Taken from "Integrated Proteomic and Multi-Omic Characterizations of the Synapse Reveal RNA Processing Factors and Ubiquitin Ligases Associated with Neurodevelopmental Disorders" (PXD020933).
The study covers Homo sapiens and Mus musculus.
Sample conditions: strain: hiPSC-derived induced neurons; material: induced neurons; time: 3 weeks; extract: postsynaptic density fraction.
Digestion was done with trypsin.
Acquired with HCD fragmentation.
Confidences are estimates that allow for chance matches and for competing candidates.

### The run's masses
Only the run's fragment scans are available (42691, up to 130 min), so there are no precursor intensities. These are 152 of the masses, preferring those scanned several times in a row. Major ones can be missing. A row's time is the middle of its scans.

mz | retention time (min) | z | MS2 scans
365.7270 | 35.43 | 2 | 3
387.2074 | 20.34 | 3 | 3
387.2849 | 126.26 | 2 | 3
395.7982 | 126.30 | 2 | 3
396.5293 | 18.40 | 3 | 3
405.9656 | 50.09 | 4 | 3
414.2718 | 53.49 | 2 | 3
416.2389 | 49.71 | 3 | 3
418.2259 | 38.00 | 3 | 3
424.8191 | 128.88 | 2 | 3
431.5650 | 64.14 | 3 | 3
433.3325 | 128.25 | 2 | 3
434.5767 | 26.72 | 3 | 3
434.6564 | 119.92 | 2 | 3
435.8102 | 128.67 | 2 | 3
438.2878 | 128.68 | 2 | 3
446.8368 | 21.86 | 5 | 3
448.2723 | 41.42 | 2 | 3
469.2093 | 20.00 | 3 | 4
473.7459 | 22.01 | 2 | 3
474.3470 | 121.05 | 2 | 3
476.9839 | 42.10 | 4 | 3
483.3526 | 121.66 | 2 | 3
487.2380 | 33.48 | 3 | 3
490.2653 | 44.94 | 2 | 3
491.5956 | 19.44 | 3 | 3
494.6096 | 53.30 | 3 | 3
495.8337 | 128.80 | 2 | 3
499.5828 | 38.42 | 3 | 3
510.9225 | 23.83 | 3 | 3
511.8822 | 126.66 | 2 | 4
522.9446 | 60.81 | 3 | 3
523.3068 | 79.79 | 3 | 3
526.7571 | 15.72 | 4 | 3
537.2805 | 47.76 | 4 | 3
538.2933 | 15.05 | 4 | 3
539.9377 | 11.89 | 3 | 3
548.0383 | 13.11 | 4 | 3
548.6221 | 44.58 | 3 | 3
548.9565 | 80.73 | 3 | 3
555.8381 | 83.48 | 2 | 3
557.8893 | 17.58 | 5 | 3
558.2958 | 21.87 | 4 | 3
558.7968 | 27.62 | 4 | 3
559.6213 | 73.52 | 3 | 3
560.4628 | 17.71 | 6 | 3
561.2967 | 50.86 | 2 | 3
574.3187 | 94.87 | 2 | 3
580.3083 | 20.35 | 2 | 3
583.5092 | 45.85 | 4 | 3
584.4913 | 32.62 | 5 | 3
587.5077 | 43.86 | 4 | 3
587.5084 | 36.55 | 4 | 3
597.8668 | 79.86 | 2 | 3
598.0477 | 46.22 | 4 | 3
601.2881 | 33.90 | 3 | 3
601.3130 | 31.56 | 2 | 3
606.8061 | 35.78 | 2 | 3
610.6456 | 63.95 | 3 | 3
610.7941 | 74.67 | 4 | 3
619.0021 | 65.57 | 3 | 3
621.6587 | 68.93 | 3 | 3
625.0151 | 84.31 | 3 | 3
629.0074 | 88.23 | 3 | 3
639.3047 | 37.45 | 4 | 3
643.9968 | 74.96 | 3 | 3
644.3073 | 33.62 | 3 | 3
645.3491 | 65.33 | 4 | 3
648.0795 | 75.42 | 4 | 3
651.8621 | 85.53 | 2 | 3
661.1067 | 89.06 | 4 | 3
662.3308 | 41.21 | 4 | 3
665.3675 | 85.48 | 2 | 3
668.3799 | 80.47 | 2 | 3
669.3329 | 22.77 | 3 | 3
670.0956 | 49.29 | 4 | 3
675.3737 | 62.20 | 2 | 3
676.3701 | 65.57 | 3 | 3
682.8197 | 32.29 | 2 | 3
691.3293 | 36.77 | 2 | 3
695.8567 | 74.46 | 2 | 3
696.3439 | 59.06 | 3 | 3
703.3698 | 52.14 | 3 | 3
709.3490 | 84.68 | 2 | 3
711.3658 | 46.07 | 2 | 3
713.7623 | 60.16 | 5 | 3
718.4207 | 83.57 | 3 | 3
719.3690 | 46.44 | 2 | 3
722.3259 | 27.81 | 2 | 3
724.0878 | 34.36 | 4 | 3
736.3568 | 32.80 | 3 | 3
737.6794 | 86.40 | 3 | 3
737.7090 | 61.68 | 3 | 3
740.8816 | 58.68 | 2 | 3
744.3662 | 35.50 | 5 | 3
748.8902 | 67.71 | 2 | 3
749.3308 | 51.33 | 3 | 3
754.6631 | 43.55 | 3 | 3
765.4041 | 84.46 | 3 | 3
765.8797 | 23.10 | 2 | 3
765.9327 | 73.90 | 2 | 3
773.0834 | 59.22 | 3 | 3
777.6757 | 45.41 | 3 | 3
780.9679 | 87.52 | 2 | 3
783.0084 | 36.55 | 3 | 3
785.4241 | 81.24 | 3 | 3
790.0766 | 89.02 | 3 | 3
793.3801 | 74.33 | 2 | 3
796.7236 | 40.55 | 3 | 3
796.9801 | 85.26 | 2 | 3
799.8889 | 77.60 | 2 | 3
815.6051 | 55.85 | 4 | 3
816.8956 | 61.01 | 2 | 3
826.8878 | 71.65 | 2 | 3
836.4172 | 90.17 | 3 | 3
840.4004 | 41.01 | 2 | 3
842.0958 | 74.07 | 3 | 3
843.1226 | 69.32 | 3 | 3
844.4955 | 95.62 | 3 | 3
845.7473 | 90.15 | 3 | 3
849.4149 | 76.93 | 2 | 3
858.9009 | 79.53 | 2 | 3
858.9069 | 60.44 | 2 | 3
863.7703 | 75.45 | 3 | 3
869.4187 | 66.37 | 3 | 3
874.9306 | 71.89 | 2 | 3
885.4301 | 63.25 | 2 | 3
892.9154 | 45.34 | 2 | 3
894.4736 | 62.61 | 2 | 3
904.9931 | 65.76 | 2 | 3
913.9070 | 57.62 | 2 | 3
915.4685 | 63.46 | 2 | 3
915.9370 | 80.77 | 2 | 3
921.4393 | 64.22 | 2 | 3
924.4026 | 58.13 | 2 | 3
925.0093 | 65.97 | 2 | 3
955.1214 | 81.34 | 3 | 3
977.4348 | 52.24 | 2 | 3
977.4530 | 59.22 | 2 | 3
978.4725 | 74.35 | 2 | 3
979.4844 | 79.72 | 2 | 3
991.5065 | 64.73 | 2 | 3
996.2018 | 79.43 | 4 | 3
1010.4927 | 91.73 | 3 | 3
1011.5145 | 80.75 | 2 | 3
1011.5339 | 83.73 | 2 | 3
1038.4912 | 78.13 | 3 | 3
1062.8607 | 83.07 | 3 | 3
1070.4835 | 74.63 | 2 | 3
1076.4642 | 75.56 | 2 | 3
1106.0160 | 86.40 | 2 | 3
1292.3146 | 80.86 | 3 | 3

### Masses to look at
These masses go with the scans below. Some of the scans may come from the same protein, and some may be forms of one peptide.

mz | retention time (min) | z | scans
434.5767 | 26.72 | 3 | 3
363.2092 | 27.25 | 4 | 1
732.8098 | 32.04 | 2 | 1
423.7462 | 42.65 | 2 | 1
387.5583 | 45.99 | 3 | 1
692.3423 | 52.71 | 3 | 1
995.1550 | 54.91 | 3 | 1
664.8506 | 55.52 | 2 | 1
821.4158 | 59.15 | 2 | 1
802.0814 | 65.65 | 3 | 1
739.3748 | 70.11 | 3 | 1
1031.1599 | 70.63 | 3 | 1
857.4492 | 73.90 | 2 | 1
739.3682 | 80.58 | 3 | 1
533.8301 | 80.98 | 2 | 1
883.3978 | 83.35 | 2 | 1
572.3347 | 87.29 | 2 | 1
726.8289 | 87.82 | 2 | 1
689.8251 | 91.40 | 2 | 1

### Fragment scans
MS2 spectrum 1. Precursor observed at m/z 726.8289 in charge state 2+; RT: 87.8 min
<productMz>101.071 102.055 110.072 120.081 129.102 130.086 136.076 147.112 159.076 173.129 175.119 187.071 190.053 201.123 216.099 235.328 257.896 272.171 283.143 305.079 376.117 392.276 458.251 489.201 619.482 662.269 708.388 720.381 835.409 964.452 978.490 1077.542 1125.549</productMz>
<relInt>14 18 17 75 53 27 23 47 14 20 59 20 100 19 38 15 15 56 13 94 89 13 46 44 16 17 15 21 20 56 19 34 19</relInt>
Peptide: (ac)-M(ox)DALEDYVWPR
Estimated probability: 0.99
Protein: tRNA (34-2'-O)-methyltransferase regulator WDR6 (WDR6, Q9NNW5)
Assignments: 190.053 -> b1; 305.079 -> b2; 376.117 -> b3; 175.119 -> y1; 272.171 -> y2; 964.452 -> y7; 458.251 -> y3; 489.201 -> b4; 1077.542 -> y8; 136.076 -> Imm-Y; 720.381 -> y5; 187.071 -> int DA; 835.409 -> y6; 102.055 -> Imm-E; 159.076 -> int DA-CO

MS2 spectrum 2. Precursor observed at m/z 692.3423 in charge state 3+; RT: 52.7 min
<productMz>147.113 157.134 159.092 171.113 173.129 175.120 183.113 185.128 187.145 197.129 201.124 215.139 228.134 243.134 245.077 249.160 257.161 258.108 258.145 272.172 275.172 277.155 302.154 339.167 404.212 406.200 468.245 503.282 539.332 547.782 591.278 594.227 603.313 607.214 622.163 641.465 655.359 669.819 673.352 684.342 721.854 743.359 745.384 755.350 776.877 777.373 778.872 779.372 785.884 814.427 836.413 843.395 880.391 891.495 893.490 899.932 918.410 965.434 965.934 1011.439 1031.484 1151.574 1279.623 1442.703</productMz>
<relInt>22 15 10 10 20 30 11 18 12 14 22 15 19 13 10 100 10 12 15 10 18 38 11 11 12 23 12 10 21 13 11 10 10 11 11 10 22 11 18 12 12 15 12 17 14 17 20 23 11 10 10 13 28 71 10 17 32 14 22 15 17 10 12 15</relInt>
Peptide: YLEVQYEC(cam)VPYKVEQK
Estimated probability: 0.99
Protein: Adhesion G protein-coupled receptor L3 (ADGRL3, Q9HAR2)
Assignments: 249.160 -> a2; 891.495 -> y7; 277.155 -> b2; 406.200 -> b3; 147.113 -> y1; 275.172 -> y2; 777.373 -> y12-NH3 2+; 899.932 -> y14 2+; 1442.703 -> y11; 258.145 -> y2-NH3; 776.877 -> y12-H2O 2+; 745.384 -> int PYKVEQ; 404.212 -> y3; 721.854 -> y11 2+; 785.884 -> y12 2+; 836.413 -> b13 2+; 503.282 -> y4; 257.161 -> y2-H2O

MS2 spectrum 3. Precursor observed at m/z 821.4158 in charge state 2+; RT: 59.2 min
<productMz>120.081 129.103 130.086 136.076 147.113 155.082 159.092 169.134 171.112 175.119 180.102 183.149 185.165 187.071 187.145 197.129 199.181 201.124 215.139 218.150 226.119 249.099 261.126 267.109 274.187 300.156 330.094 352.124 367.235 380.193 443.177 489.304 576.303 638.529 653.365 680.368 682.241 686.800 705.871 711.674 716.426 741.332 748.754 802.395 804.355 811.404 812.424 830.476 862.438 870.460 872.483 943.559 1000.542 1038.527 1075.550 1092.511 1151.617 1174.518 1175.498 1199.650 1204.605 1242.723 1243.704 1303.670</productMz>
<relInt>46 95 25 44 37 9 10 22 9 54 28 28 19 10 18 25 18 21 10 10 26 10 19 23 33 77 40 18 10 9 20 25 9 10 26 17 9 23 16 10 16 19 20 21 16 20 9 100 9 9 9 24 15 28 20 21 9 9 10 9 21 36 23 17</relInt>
Peptide: (fo)-EDGLAQQQTQLNLR
Estimated probability: 0.40
Protein: Fatty acid synthase (FASN, P49327), if the peptide is right
Assignments: 175.119 -> y1; 330.094 -> b3; 443.177 -> b4; 1000.542 -> y8; 1199.650 -> y10; 872.483 -> y7

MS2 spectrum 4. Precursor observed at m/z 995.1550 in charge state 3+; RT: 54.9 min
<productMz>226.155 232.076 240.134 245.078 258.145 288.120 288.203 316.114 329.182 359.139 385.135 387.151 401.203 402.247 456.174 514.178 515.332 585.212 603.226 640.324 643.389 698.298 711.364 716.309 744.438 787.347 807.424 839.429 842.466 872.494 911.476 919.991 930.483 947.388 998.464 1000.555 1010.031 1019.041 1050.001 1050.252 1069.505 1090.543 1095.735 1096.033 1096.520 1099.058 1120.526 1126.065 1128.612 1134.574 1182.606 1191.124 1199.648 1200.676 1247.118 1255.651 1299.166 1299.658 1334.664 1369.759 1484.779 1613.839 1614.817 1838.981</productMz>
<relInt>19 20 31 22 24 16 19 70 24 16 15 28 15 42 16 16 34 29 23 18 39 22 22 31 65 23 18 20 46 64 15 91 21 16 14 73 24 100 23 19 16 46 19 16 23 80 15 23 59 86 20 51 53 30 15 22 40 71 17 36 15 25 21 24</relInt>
Peptide: ADEASELAC(cam)PTPKEDGLAQQQTQLNLR
Estimated probability: 0.99
Protein: Fatty acid synthase (FASN, P49327)
Assignments: 1019.041 -> y18 2+; 919.991 -> y16 2+; 1134.574 -> y20 2+; 1099.058 -> y19 2+; 1000.555 -> y8; 1299.658 -> y23 2+ 13C; 316.114 -> b3; 744.438 -> y6; 872.494 -> y7; 1128.612 -> y9; 1199.648 -> y10; 1191.124 -> y21 2+; 1090.543 -> y19-NH3 2+; 402.247 -> y3; 1299.166 -> y23 2+; 643.389 -> y5; 1369.759 -> y12; 515.332 -> y4; 716.309 -> b7; 240.134 -> int KE-H2O; 585.212 -> b6-H2O; 387.151 -> b4; 1613.839 -> y14; 1838.981 -> y16; 1010.031 -> y18-H2O 2+; 258.145 -> int KE; 603.226 -> b6; 787.347 -> b8; 1126.065 -> y20-NH3 2+; 698.298 -> b7-H2O; 1255.651 -> y22 2+; 245.078 -> int DE; 232.076 -> int AC(cam); 288.203 -> y2; 226.155 -> int PK; 807.424 -> y14 2+; 1334.664 -> y24 2+; 456.174 -> b5-H2O; 359.139 -> int C(cam)PT; 288.120 -> a3; 947.388 -> b9; 1484.779 -> y13; 911.476 -> y16-NH3 2+; 401.203 -> int ASEL; 1247.118 -> y22-NH3 2+

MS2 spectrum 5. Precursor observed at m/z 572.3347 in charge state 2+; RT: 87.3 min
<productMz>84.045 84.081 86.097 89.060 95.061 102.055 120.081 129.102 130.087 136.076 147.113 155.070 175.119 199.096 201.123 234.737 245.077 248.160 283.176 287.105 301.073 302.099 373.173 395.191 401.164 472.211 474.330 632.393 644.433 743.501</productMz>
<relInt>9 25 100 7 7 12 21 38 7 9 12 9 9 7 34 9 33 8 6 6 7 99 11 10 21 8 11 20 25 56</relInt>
Peptide: (fo)-SEGVVAVLLTK
Estimated probability: 0.80
Not ruled out: S(fo)EGVVAVLLTK - 0.05
Positional isomers that this scan does not fully resolve.
Protein: Fatty acid synthase (FASN, P49327)
Assignments (best match): 86.097 -> Imm-L/I; 302.099 -> b3; 743.501 -> y7; 129.102 -> y1-H2O; 245.077 -> b2; 84.081 -> Imm-K-NH3; 644.433 -> y6; 401.164 -> b4; 102.055 -> Imm-E; 147.113 -> y1; 474.330 -> y4; 373.173 -> a4; 84.045 -> Imm-E-H2O; 248.160 -> y2; 130.087 -> y1-NH3

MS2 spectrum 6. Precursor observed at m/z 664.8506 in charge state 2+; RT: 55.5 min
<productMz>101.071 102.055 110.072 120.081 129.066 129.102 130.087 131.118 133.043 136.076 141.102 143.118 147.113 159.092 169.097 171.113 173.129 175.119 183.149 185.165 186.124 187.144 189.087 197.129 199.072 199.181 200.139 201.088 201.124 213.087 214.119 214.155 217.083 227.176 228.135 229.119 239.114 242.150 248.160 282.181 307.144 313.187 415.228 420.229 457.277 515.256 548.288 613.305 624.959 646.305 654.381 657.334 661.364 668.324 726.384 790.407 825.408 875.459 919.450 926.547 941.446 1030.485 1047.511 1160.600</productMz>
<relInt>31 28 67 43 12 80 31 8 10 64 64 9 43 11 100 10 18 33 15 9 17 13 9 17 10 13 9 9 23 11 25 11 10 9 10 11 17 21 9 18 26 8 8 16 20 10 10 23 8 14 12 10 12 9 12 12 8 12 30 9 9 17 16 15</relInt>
Peptide: (+26)-AALQEELQLC(cam)K
Estimated probability: 0.85
Protein: Fatty acid synthase (FASN, P49327)
Assignments: 169.097 -> b2; 129.102 -> y1-H2O; 141.102 -> a2; 147.113 -> y1; 101.071 -> Imm-Q; 130.087 -> y1-NH3; 919.450 -> y7; 102.055 -> Imm-E; 307.144 -> y2; 282.181 -> b3; 1030.485 -> y8-NH3; 1047.511 -> y8; 420.229 -> y3; 1160.600 -> y9; 790.407 -> y6; 661.364 -> y5; 548.288 -> y4; 515.256 -> y8-H2O 2+; 133.043 -> Imm-C(cam); 668.324 -> b6; 313.187 -> int ALQ

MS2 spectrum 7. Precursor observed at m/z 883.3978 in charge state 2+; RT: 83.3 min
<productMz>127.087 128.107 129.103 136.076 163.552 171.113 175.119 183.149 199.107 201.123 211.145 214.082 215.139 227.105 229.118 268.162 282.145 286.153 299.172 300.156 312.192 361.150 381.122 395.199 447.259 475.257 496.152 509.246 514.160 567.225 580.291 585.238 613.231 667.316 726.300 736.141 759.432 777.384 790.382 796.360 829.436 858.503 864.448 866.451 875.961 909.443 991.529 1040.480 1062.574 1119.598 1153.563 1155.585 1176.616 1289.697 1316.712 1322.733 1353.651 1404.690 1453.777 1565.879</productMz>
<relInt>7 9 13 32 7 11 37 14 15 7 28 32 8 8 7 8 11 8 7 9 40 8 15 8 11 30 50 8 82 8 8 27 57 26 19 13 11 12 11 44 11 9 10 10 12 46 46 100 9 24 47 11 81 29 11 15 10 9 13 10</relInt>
Peptide: C(pyrocam)PGTDVIMIESANYGR
Estimated probability: 0.70
Protein: Adhesion G protein-coupled receptor L3 (ADGRL3, Q9HAR2), if the peptide is right
Assignments: 1040.480 -> y9; 514.160 -> b5; 613.231 -> b6; 496.152 -> b5-H2O; 1153.563 -> y10; 909.443 -> y8; 796.360 -> y7; 175.119 -> y1; 136.076 -> Imm-Y; 585.238 -> a6; 667.316 -> y6; 381.122 -> b4-H2O; 509.246 -> y4; 580.291 -> y5; 395.199 -> y3

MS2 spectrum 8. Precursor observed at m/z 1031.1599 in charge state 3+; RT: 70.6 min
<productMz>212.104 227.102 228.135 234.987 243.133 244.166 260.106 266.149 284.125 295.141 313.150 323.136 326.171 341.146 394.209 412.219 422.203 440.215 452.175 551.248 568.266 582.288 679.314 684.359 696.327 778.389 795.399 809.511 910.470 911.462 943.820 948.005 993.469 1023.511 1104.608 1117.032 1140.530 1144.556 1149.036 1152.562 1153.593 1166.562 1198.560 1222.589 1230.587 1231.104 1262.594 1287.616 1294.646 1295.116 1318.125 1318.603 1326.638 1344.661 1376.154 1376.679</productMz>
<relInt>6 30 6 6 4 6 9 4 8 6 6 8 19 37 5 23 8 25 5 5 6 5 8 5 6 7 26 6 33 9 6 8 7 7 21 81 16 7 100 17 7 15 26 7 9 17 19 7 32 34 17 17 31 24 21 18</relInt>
Peptide: GGPEVQQVPAGERPLWFIC(cam)SGM(ox)GTQW(diox)R
Estimated probability: 0.35
Protein: Fatty acid synthase (FASN, P49327), if the peptide is right
Assignments: 1149.036 -> y19 2+; 1117.032 -> y19-CH4SO 2+; 341.146 -> b4; 1326.638 -> y22 2+; 227.102 -> int PE; 795.399 -> b8; 1198.560 -> y20 2+; 440.215 -> b5; 412.219 -> a5; 1376.154 -> y23 2+; 1262.594 -> y21 2+; 326.171 -> int PEV; 1318.125 -> y22-NH3 2+; 1140.530 -> y19-NH3 2+; 1166.562 -> y20-CH4SO 2+; 323.136 -> b4-H2O; 284.125 -> int GPE; 679.314 -> y5; 422.203 -> b5-H2O; 696.327 -> b7; 212.104 -> b3; 568.266 -> b6; 228.135 -> int VQ; 313.150 -> a4; 551.248 -> b6-NH3; 582.288 -> int PEVQQ

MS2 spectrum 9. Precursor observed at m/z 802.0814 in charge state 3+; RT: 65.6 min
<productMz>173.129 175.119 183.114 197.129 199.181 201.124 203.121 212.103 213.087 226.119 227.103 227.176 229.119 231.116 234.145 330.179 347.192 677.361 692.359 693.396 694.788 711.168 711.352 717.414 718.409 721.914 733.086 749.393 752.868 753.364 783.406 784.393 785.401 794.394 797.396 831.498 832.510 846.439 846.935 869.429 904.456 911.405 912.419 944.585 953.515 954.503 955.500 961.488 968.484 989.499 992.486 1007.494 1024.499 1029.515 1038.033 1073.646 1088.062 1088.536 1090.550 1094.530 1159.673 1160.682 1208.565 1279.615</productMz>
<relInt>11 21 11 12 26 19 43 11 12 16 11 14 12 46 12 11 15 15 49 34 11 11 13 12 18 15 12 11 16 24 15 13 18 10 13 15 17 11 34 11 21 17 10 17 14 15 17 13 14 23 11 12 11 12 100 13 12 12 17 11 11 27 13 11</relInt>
Peptide: MVVPGLDGAQ(deam)IPRDPSQQELPR
Estimated probability: 0.40
Not ruled out: MVVPGLDGAQIPRDPSQQ(deam)ELPR - 0.25; MVVPGLDGAQIPRDPSQ(deam)QELPR - 0.20
Positional isomers that this scan does not fully resolve.
Protein: Fatty acid synthase (FASN, P49327), if the peptide is right
Assignments (best match): 1038.033 -> y19 2+; 692.359 -> y19 3+; 231.116 -> b2; 203.121 -> a2; 846.935 -> y15 2+; 989.499 -> y18 2+; 175.119 -> y1; 904.456 -> y16 2+; 955.500 -> y8 13C; 954.503 -> y8; 1029.515 -> y19-NH3 2+; 330.179 -> b3

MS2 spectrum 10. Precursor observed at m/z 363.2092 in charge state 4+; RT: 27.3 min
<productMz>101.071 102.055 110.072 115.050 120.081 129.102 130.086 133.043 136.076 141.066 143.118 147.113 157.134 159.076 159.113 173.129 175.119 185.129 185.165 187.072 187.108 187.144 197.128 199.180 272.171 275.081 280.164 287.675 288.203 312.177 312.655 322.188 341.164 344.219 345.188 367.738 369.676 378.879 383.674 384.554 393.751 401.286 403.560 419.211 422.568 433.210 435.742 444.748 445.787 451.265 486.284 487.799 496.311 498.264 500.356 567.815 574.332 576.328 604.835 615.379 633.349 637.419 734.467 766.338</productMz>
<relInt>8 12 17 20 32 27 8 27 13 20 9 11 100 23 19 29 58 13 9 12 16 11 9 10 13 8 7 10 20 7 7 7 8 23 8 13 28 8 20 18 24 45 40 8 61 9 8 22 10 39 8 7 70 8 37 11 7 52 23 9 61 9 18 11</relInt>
Peptide: ALGGC(cam)TRPHVILR
Estimated probability: 0.99
Protein: tRNA (34-2'-O)-methyltransferase regulator WDR6 (WDR6, Q9NNW5)
Assignments: 157.134 -> a2; 496.311 -> y8 2+; 633.349 -> y11 2+; 422.568 -> y11 3+; 175.119 -> y1; 576.328 -> y9 2+; 401.286 -> y3; 403.560 -> y10 3+; 500.356 -> y4; 133.043 -> Imm-C(cam); 604.835 -> y10 2+; 115.050 -> int GG; 288.203 -> y2; 734.467 -> y6; 384.554 -> y9 3+; 110.072 -> Imm-H; 185.129 -> b2; 367.738 -> y6 2+; 567.815 -> y9-NH3 2+; 445.787 -> y7 2+; 637.419 -> y5; 275.081 -> int GGC(cam); 487.799 -> y8-NH3 2+

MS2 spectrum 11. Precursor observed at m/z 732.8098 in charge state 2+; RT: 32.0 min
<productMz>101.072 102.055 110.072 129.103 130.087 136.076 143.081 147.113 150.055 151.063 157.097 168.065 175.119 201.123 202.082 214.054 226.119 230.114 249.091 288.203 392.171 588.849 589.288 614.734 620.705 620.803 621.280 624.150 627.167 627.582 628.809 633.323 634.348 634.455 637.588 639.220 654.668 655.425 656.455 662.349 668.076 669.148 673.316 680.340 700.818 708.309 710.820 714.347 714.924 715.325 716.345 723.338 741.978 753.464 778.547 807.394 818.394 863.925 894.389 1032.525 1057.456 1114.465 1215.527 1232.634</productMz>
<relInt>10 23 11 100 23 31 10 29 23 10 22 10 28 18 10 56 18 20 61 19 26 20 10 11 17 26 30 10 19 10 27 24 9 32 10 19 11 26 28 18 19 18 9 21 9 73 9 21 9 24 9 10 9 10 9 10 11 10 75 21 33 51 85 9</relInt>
Peptide: TM(ox)TGYWSTQGC(cam)R with an M+1 precursor
Estimated probability: 0.99
Protein: Adhesion G protein-coupled receptor L3 (ADGRL3, Q9HAR2)
Assignments: 1215.527 -> y10; 894.389 -> y7; 708.309 -> y6; 249.091 -> b2; 1114.465 -> y9; 1057.456 -> y8; 136.076 -> Imm-Y; 621.280 -> y5; 175.119 -> y1; 392.171 -> y3; 101.072 -> Imm-Q

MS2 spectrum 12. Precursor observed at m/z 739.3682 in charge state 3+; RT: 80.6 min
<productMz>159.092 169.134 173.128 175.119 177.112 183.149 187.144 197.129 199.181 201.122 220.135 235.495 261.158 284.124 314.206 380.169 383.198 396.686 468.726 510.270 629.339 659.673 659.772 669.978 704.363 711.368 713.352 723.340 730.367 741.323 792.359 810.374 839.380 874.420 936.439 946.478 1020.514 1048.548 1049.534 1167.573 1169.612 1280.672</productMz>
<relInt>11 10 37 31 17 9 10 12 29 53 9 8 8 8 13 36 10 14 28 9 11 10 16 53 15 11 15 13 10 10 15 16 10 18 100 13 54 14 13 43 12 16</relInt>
Peptide: (fo)-RPTPQDSPIFLPVDDTSFR
Estimated probability: 0.60
Not ruled out: RPT(fo)PQDSPIFLPVDDTSFR - 0.15
Positional isomers that this scan does not fully resolve.
Protein: Fatty acid synthase (FASN, P49327), if the peptide is right
Assignments (best match): 936.439 -> y8; 1020.514 -> b9; 1167.573 -> b10; 175.119 -> y1; 468.726 -> y8 2+; 1280.672 -> b11; 810.374 -> b7; 792.359 -> b7-H2O; 396.686 -> b7-H2O 2+; 723.340 -> b6; 1049.534 -> y9; 197.129 -> int PV; 839.380 -> y7; 383.198 -> b3; 169.134 -> int PV-CO; 510.270 -> y4; 261.158 -> int IF

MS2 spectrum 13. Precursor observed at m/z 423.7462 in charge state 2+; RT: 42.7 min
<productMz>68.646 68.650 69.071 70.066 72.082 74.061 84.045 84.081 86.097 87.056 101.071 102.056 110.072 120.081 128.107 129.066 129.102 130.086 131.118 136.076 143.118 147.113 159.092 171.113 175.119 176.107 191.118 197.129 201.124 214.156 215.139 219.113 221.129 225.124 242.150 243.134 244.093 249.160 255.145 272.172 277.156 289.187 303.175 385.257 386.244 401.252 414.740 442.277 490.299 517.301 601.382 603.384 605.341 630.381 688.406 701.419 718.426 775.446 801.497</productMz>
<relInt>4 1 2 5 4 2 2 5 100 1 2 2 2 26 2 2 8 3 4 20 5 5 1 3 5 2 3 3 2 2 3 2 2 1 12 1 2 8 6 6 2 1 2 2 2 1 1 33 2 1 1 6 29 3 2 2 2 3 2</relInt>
Peptide: AGLYGLPR
Estimated probability: 0.99
Protein: Fatty acid synthase (FASN, P49327)
Assignments: 86.097 -> Imm-L/I; 442.277 -> y4; 605.341 -> y5; 136.076 -> Imm-Y; 242.150 -> b3; 249.160 -> int LY-CO; 255.145 -> y2-NH3; 272.172 -> y2; 175.119 -> y1; 70.066 -> Imm-P; 143.118 -> int GL-CO; 171.113 -> int GL; 775.446 -> y7; 303.175 -> y5 2+; 129.066 -> b2; 385.257 -> y3; 101.071 -> a2; 277.156 -> int LY; 718.426 -> y6; 214.156 -> a3; 414.740 -> precursor-H2O 2+

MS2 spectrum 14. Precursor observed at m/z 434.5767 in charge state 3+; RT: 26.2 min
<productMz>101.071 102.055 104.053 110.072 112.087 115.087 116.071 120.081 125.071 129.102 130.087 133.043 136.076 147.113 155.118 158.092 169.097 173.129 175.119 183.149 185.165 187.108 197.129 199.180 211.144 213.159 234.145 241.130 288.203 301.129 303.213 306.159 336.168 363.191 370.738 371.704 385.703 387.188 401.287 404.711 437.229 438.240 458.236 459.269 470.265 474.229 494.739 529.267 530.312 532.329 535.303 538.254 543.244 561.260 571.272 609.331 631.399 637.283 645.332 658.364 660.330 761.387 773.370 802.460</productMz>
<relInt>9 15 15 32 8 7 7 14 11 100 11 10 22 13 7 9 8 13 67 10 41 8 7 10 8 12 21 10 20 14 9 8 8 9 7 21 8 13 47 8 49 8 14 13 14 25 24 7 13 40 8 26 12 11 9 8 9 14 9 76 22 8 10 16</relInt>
Peptide: AKYHGNVMLLR
Estimated probability: 0.99
Protein: Fatty acid synthase (FASN, P49327)
Assignments: 175.119 -> y1; 401.287 -> y3; 532.329 -> y4; 110.072 -> Imm-H; 136.076 -> Imm-Y; 288.203 -> y2; 802.460 -> y7; 104.053 -> Imm-M; 470.265 -> y8 2+; 158.092 -> y1-NH3; 631.399 -> y5; 112.087 -> Imm-R-NH3; 385.703 -> b7 2+; 336.168 -> b6 2+

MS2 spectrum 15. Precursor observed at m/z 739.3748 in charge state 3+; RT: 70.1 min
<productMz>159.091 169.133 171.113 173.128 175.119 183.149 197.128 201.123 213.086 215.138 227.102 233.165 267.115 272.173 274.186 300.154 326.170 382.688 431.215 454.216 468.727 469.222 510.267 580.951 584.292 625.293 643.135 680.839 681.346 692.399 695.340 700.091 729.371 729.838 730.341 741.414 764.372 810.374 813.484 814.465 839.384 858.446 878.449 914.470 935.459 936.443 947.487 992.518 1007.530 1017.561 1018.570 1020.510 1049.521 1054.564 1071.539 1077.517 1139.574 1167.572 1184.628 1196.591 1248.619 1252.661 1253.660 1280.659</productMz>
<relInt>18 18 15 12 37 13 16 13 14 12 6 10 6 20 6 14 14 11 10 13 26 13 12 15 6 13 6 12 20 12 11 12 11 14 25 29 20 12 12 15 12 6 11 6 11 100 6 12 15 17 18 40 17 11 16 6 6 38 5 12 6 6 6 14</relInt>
Peptide: RPTPQDS(fo)PIFLPVDDTSFR
Estimated probability: 0.80
Not ruled out: (fo)-RPTPQDSPIFLPVDDTSFR - 0.10
Positional isomers that this scan does not fully resolve.
Protein: Fatty acid synthase (FASN, P49327)
Assignments (best match): 936.443 -> y8; 1020.510 -> b9; 1167.572 -> b10; 175.119 -> y1; 468.727 -> y8 2+; 1049.521 -> y9; 1280.659 -> b11; 326.170 -> int S(fo)PI; 454.216 -> b8 2+; 625.293 -> y5; 839.384 -> y7; 810.374 -> b7; 1196.591 -> y10; 992.518 -> a9; 680.839 -> b12-NH3 2+; 510.267 -> y4; 695.340 -> b6; 1253.660 -> a11 13C; 1139.574 -> a10; 584.292 -> b10 2+; 1252.661 -> a11

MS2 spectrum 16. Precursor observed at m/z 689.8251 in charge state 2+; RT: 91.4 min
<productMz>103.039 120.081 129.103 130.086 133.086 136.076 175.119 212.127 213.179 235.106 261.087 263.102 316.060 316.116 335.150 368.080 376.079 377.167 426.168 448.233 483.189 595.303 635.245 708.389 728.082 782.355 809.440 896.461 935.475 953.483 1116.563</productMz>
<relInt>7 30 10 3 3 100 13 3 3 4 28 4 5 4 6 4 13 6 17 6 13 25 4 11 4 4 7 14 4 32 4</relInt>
Peptide: (fo)-SFYGSTLFLC(cam)R
Estimated probability: 0.80
Not ruled out: S(fo)FYGSTLFLC(cam)R - 0.10
Positional isomers that this scan does not fully resolve.
Protein: Fatty acid synthase (FASN, P49327)
Assignments (best match): 136.076 -> Imm-Y; 953.483 -> y8; 120.081 -> Imm-F; 595.303 -> y4; 426.168 -> b3; 896.461 -> y7; 483.189 -> b4; 175.119 -> y1; 708.389 -> y5; 809.440 -> y6; 448.233 -> y3; 335.150 -> y2; 235.106 -> a2; 1116.563 -> y9; 263.102 -> b2; 935.475 -> y8-H2O

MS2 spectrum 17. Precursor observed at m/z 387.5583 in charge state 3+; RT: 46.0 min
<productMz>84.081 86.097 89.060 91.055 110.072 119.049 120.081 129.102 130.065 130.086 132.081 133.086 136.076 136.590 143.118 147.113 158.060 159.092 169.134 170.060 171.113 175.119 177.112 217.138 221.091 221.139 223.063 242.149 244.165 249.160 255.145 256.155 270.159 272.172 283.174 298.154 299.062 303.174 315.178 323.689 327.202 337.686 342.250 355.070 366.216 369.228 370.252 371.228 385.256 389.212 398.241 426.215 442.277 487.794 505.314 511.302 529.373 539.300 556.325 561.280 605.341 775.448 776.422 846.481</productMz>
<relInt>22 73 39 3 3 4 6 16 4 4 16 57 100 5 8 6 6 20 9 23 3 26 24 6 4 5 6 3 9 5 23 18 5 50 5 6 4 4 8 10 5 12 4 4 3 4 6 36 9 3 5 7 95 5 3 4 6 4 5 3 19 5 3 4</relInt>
Relative to scan 13, the neutral mass is about 314.18 Da heavier. Recurring here: that scan's y1, y2, y3, y4, y5, y5 2+ and y7. Shifted by that mass: scan 13's b3 to 556.325 (b5 here).
Peptide: WKAGLYGLPR
Estimated probability: 0.99
Protein: Fatty acid synthase (FASN, P49327)
Assignments: 136.076 -> Imm-Y; 442.277 -> y4; 86.097 -> Imm-L/I; 272.172 -> y2; 175.119 -> y1; 255.145 -> y2-NH3; 84.081 -> Imm-K-NH3; 159.092 -> Imm-W; 605.341 -> y5; 385.256 -> y3; 143.118 -> int GL-CO; 315.178 -> b2; 426.215 -> b4-NH3; 298.154 -> b2-NH3; 136.590 -> y2 2+; 487.794 -> y9 2+; 775.448 -> y7; 556.325 -> b5; 303.174 -> y5 2+; 539.300 -> b5-NH3; 846.481 -> y8; 221.091 -> int YG; 242.149 -> int AGL; 171.113 -> int GL

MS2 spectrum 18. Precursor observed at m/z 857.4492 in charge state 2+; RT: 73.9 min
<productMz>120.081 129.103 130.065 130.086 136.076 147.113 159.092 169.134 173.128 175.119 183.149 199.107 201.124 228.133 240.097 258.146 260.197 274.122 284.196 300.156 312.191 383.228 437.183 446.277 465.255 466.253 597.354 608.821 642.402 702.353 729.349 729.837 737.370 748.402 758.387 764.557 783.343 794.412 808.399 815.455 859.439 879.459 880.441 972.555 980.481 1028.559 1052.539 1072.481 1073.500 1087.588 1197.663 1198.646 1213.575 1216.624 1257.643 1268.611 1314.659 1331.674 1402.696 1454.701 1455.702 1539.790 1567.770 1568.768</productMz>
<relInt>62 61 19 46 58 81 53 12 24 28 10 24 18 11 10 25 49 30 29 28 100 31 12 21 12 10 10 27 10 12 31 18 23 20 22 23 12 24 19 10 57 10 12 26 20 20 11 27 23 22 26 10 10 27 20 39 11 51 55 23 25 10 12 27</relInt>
Peptide: (fo)-GILADEDSSRPVWLK
Estimated probability: 0.85
Protein: Fatty acid synthase (FASN, P49327)
Assignments: 312.191 -> b3; 147.113 -> y1; 129.103 -> y1-H2O; 1402.696 -> y12; 159.092 -> Imm-W; 1331.674 -> y11; 260.197 -> y2; 130.086 -> y1-NH3; 1268.611 -> b12; 383.228 -> b4; 284.196 -> a3; 300.156 -> int LAD; 1216.624 -> y10; 1072.481 -> b10; 608.821 -> y10 2+; 972.555 -> y8; 1455.702 -> b13 13C; 199.107 -> b2; 1454.701 -> b13; 758.387 -> y13 2+; 1087.588 -> y9; 446.277 -> y3; 1567.770 -> b14; 642.402 -> y5

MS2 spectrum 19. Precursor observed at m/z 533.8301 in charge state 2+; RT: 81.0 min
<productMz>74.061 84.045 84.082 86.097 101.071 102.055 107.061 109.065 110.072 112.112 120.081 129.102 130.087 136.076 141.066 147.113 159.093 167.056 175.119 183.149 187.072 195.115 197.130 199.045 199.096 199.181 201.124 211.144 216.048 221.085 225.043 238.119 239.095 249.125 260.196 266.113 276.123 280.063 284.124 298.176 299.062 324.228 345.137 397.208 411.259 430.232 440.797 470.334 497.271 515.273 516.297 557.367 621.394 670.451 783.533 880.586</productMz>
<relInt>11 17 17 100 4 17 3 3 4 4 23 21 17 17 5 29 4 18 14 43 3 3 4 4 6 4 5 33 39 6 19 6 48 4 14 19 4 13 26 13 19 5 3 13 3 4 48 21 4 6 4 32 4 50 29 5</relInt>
Peptide: (fo)-GTPLISPLIK
Estimated probability: 0.85
Not ruled out: GT(fo)PLISPLIK - 0.05
Positional isomers that this scan does not fully resolve.
Protein: Fatty acid synthase (FASN, P49327)
Assignments (best match): 86.097 -> Imm-L/I; 670.451 -> y6; 440.797 -> y8 2+; 183.149 -> int PL-CO; 211.144 -> int PL; 557.367 -> y5; 147.113 -> y1; 783.533 -> y7; 284.124 -> b3; 470.334 -> y4; 129.102 -> y1-H2O; 266.113 -> b3-H2O; 84.082 -> Imm-K-NH3; 130.087 -> y1-NH3; 260.196 -> y2; 397.208 -> b4; 298.176 -> int ISP; 74.061 -> Imm-T; 201.124 -> int IS; 880.586 -> y8; 324.228 -> int PLI; 621.394 -> int PLISPL; 411.259 -> int PLIS; 187.072 -> b2

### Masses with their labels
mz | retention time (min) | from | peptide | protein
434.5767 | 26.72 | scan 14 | AKYHGNVMLLR | FASN
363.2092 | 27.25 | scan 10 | ALGGC(cam)TRPHVILR | WDR6
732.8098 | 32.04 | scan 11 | TM(ox)TGYWSTQGC(cam)R with an M+1 precursor | ADGRL3
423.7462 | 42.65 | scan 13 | AGLYGLPR | FASN
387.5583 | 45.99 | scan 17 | WKAGLYGLPR | FASN
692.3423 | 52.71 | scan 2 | YLEVQYEC(cam)VPYKVEQK | ADGRL3
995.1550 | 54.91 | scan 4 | ADEASELAC(cam)PTPKEDGLAQQQTQLNLR | FASN
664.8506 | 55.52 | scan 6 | (+26)-AALQEELQLC(cam)K | FASN
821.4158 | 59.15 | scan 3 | (fo)-EDGLAQQQTQLNLR (only a guess) | FASN, if the peptide is right
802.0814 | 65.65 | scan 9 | MVVPGLDGAQ(deam)IPRDPSQQELPR (only a guess) | FASN, if the peptide is right
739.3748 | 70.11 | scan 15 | RPTPQDS(fo)PIFLPVDDTSFR (site uncertain) | FASN
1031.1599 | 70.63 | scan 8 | GGPEVQQVPAGERPLWFIC(cam)SGM(ox)GTQW(diox)R (only a guess) | FASN, if the peptide is right
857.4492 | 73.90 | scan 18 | (fo)-GILADEDSSRPVWLK | FASN
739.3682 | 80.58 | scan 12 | (fo)-RPTPQDSPIFLPVDDTSFR (uncertain) | FASN, if the peptide is right
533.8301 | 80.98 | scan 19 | (fo)-GTPLISPLIK (site uncertain) | FASN
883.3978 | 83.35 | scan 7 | C(pyrocam)PGTDVIMIESANYGR (uncertain) | ADGRL3, if the peptide is right
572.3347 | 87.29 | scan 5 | (fo)-SEGVVAVLLTK (site uncertain) | FASN
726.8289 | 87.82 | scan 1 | (ac)-M(ox)DALEDYVWPR | WDR6
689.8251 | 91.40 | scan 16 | (fo)-SFYGSTLFLC(cam)R (site uncertain) | FASN

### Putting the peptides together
- Scans 1 and 10: 2 peptides of tRNA (34-2'-O)-methyltransferase regulator WDR6 (WDR6, Q9NNW5). These scans cover residues 1-11 and 684-696 of its 1121 residues.
- Scans 2 and 11: 2 peptides of Adhesion G protein-coupled receptor L3 (ADGRL3, Q9HAR2). These scans cover residues 116-131 and 814-825 of its 1447 residues. Scan 7 may belong here too.
- Scans 4, 5, 6, 13, 14, 15, 16, 17, 18 and 19: 10 peptides of Fatty acid synthase (FASN, P49327). These scans cover residues 40-49, 225-235, 826-835, 1132-1142, 1394-1423, 1430-1444, 2194-2220 and 2437-2447 of its 2511 residues. Scans 3, 8, 9 and 12 may belong here too.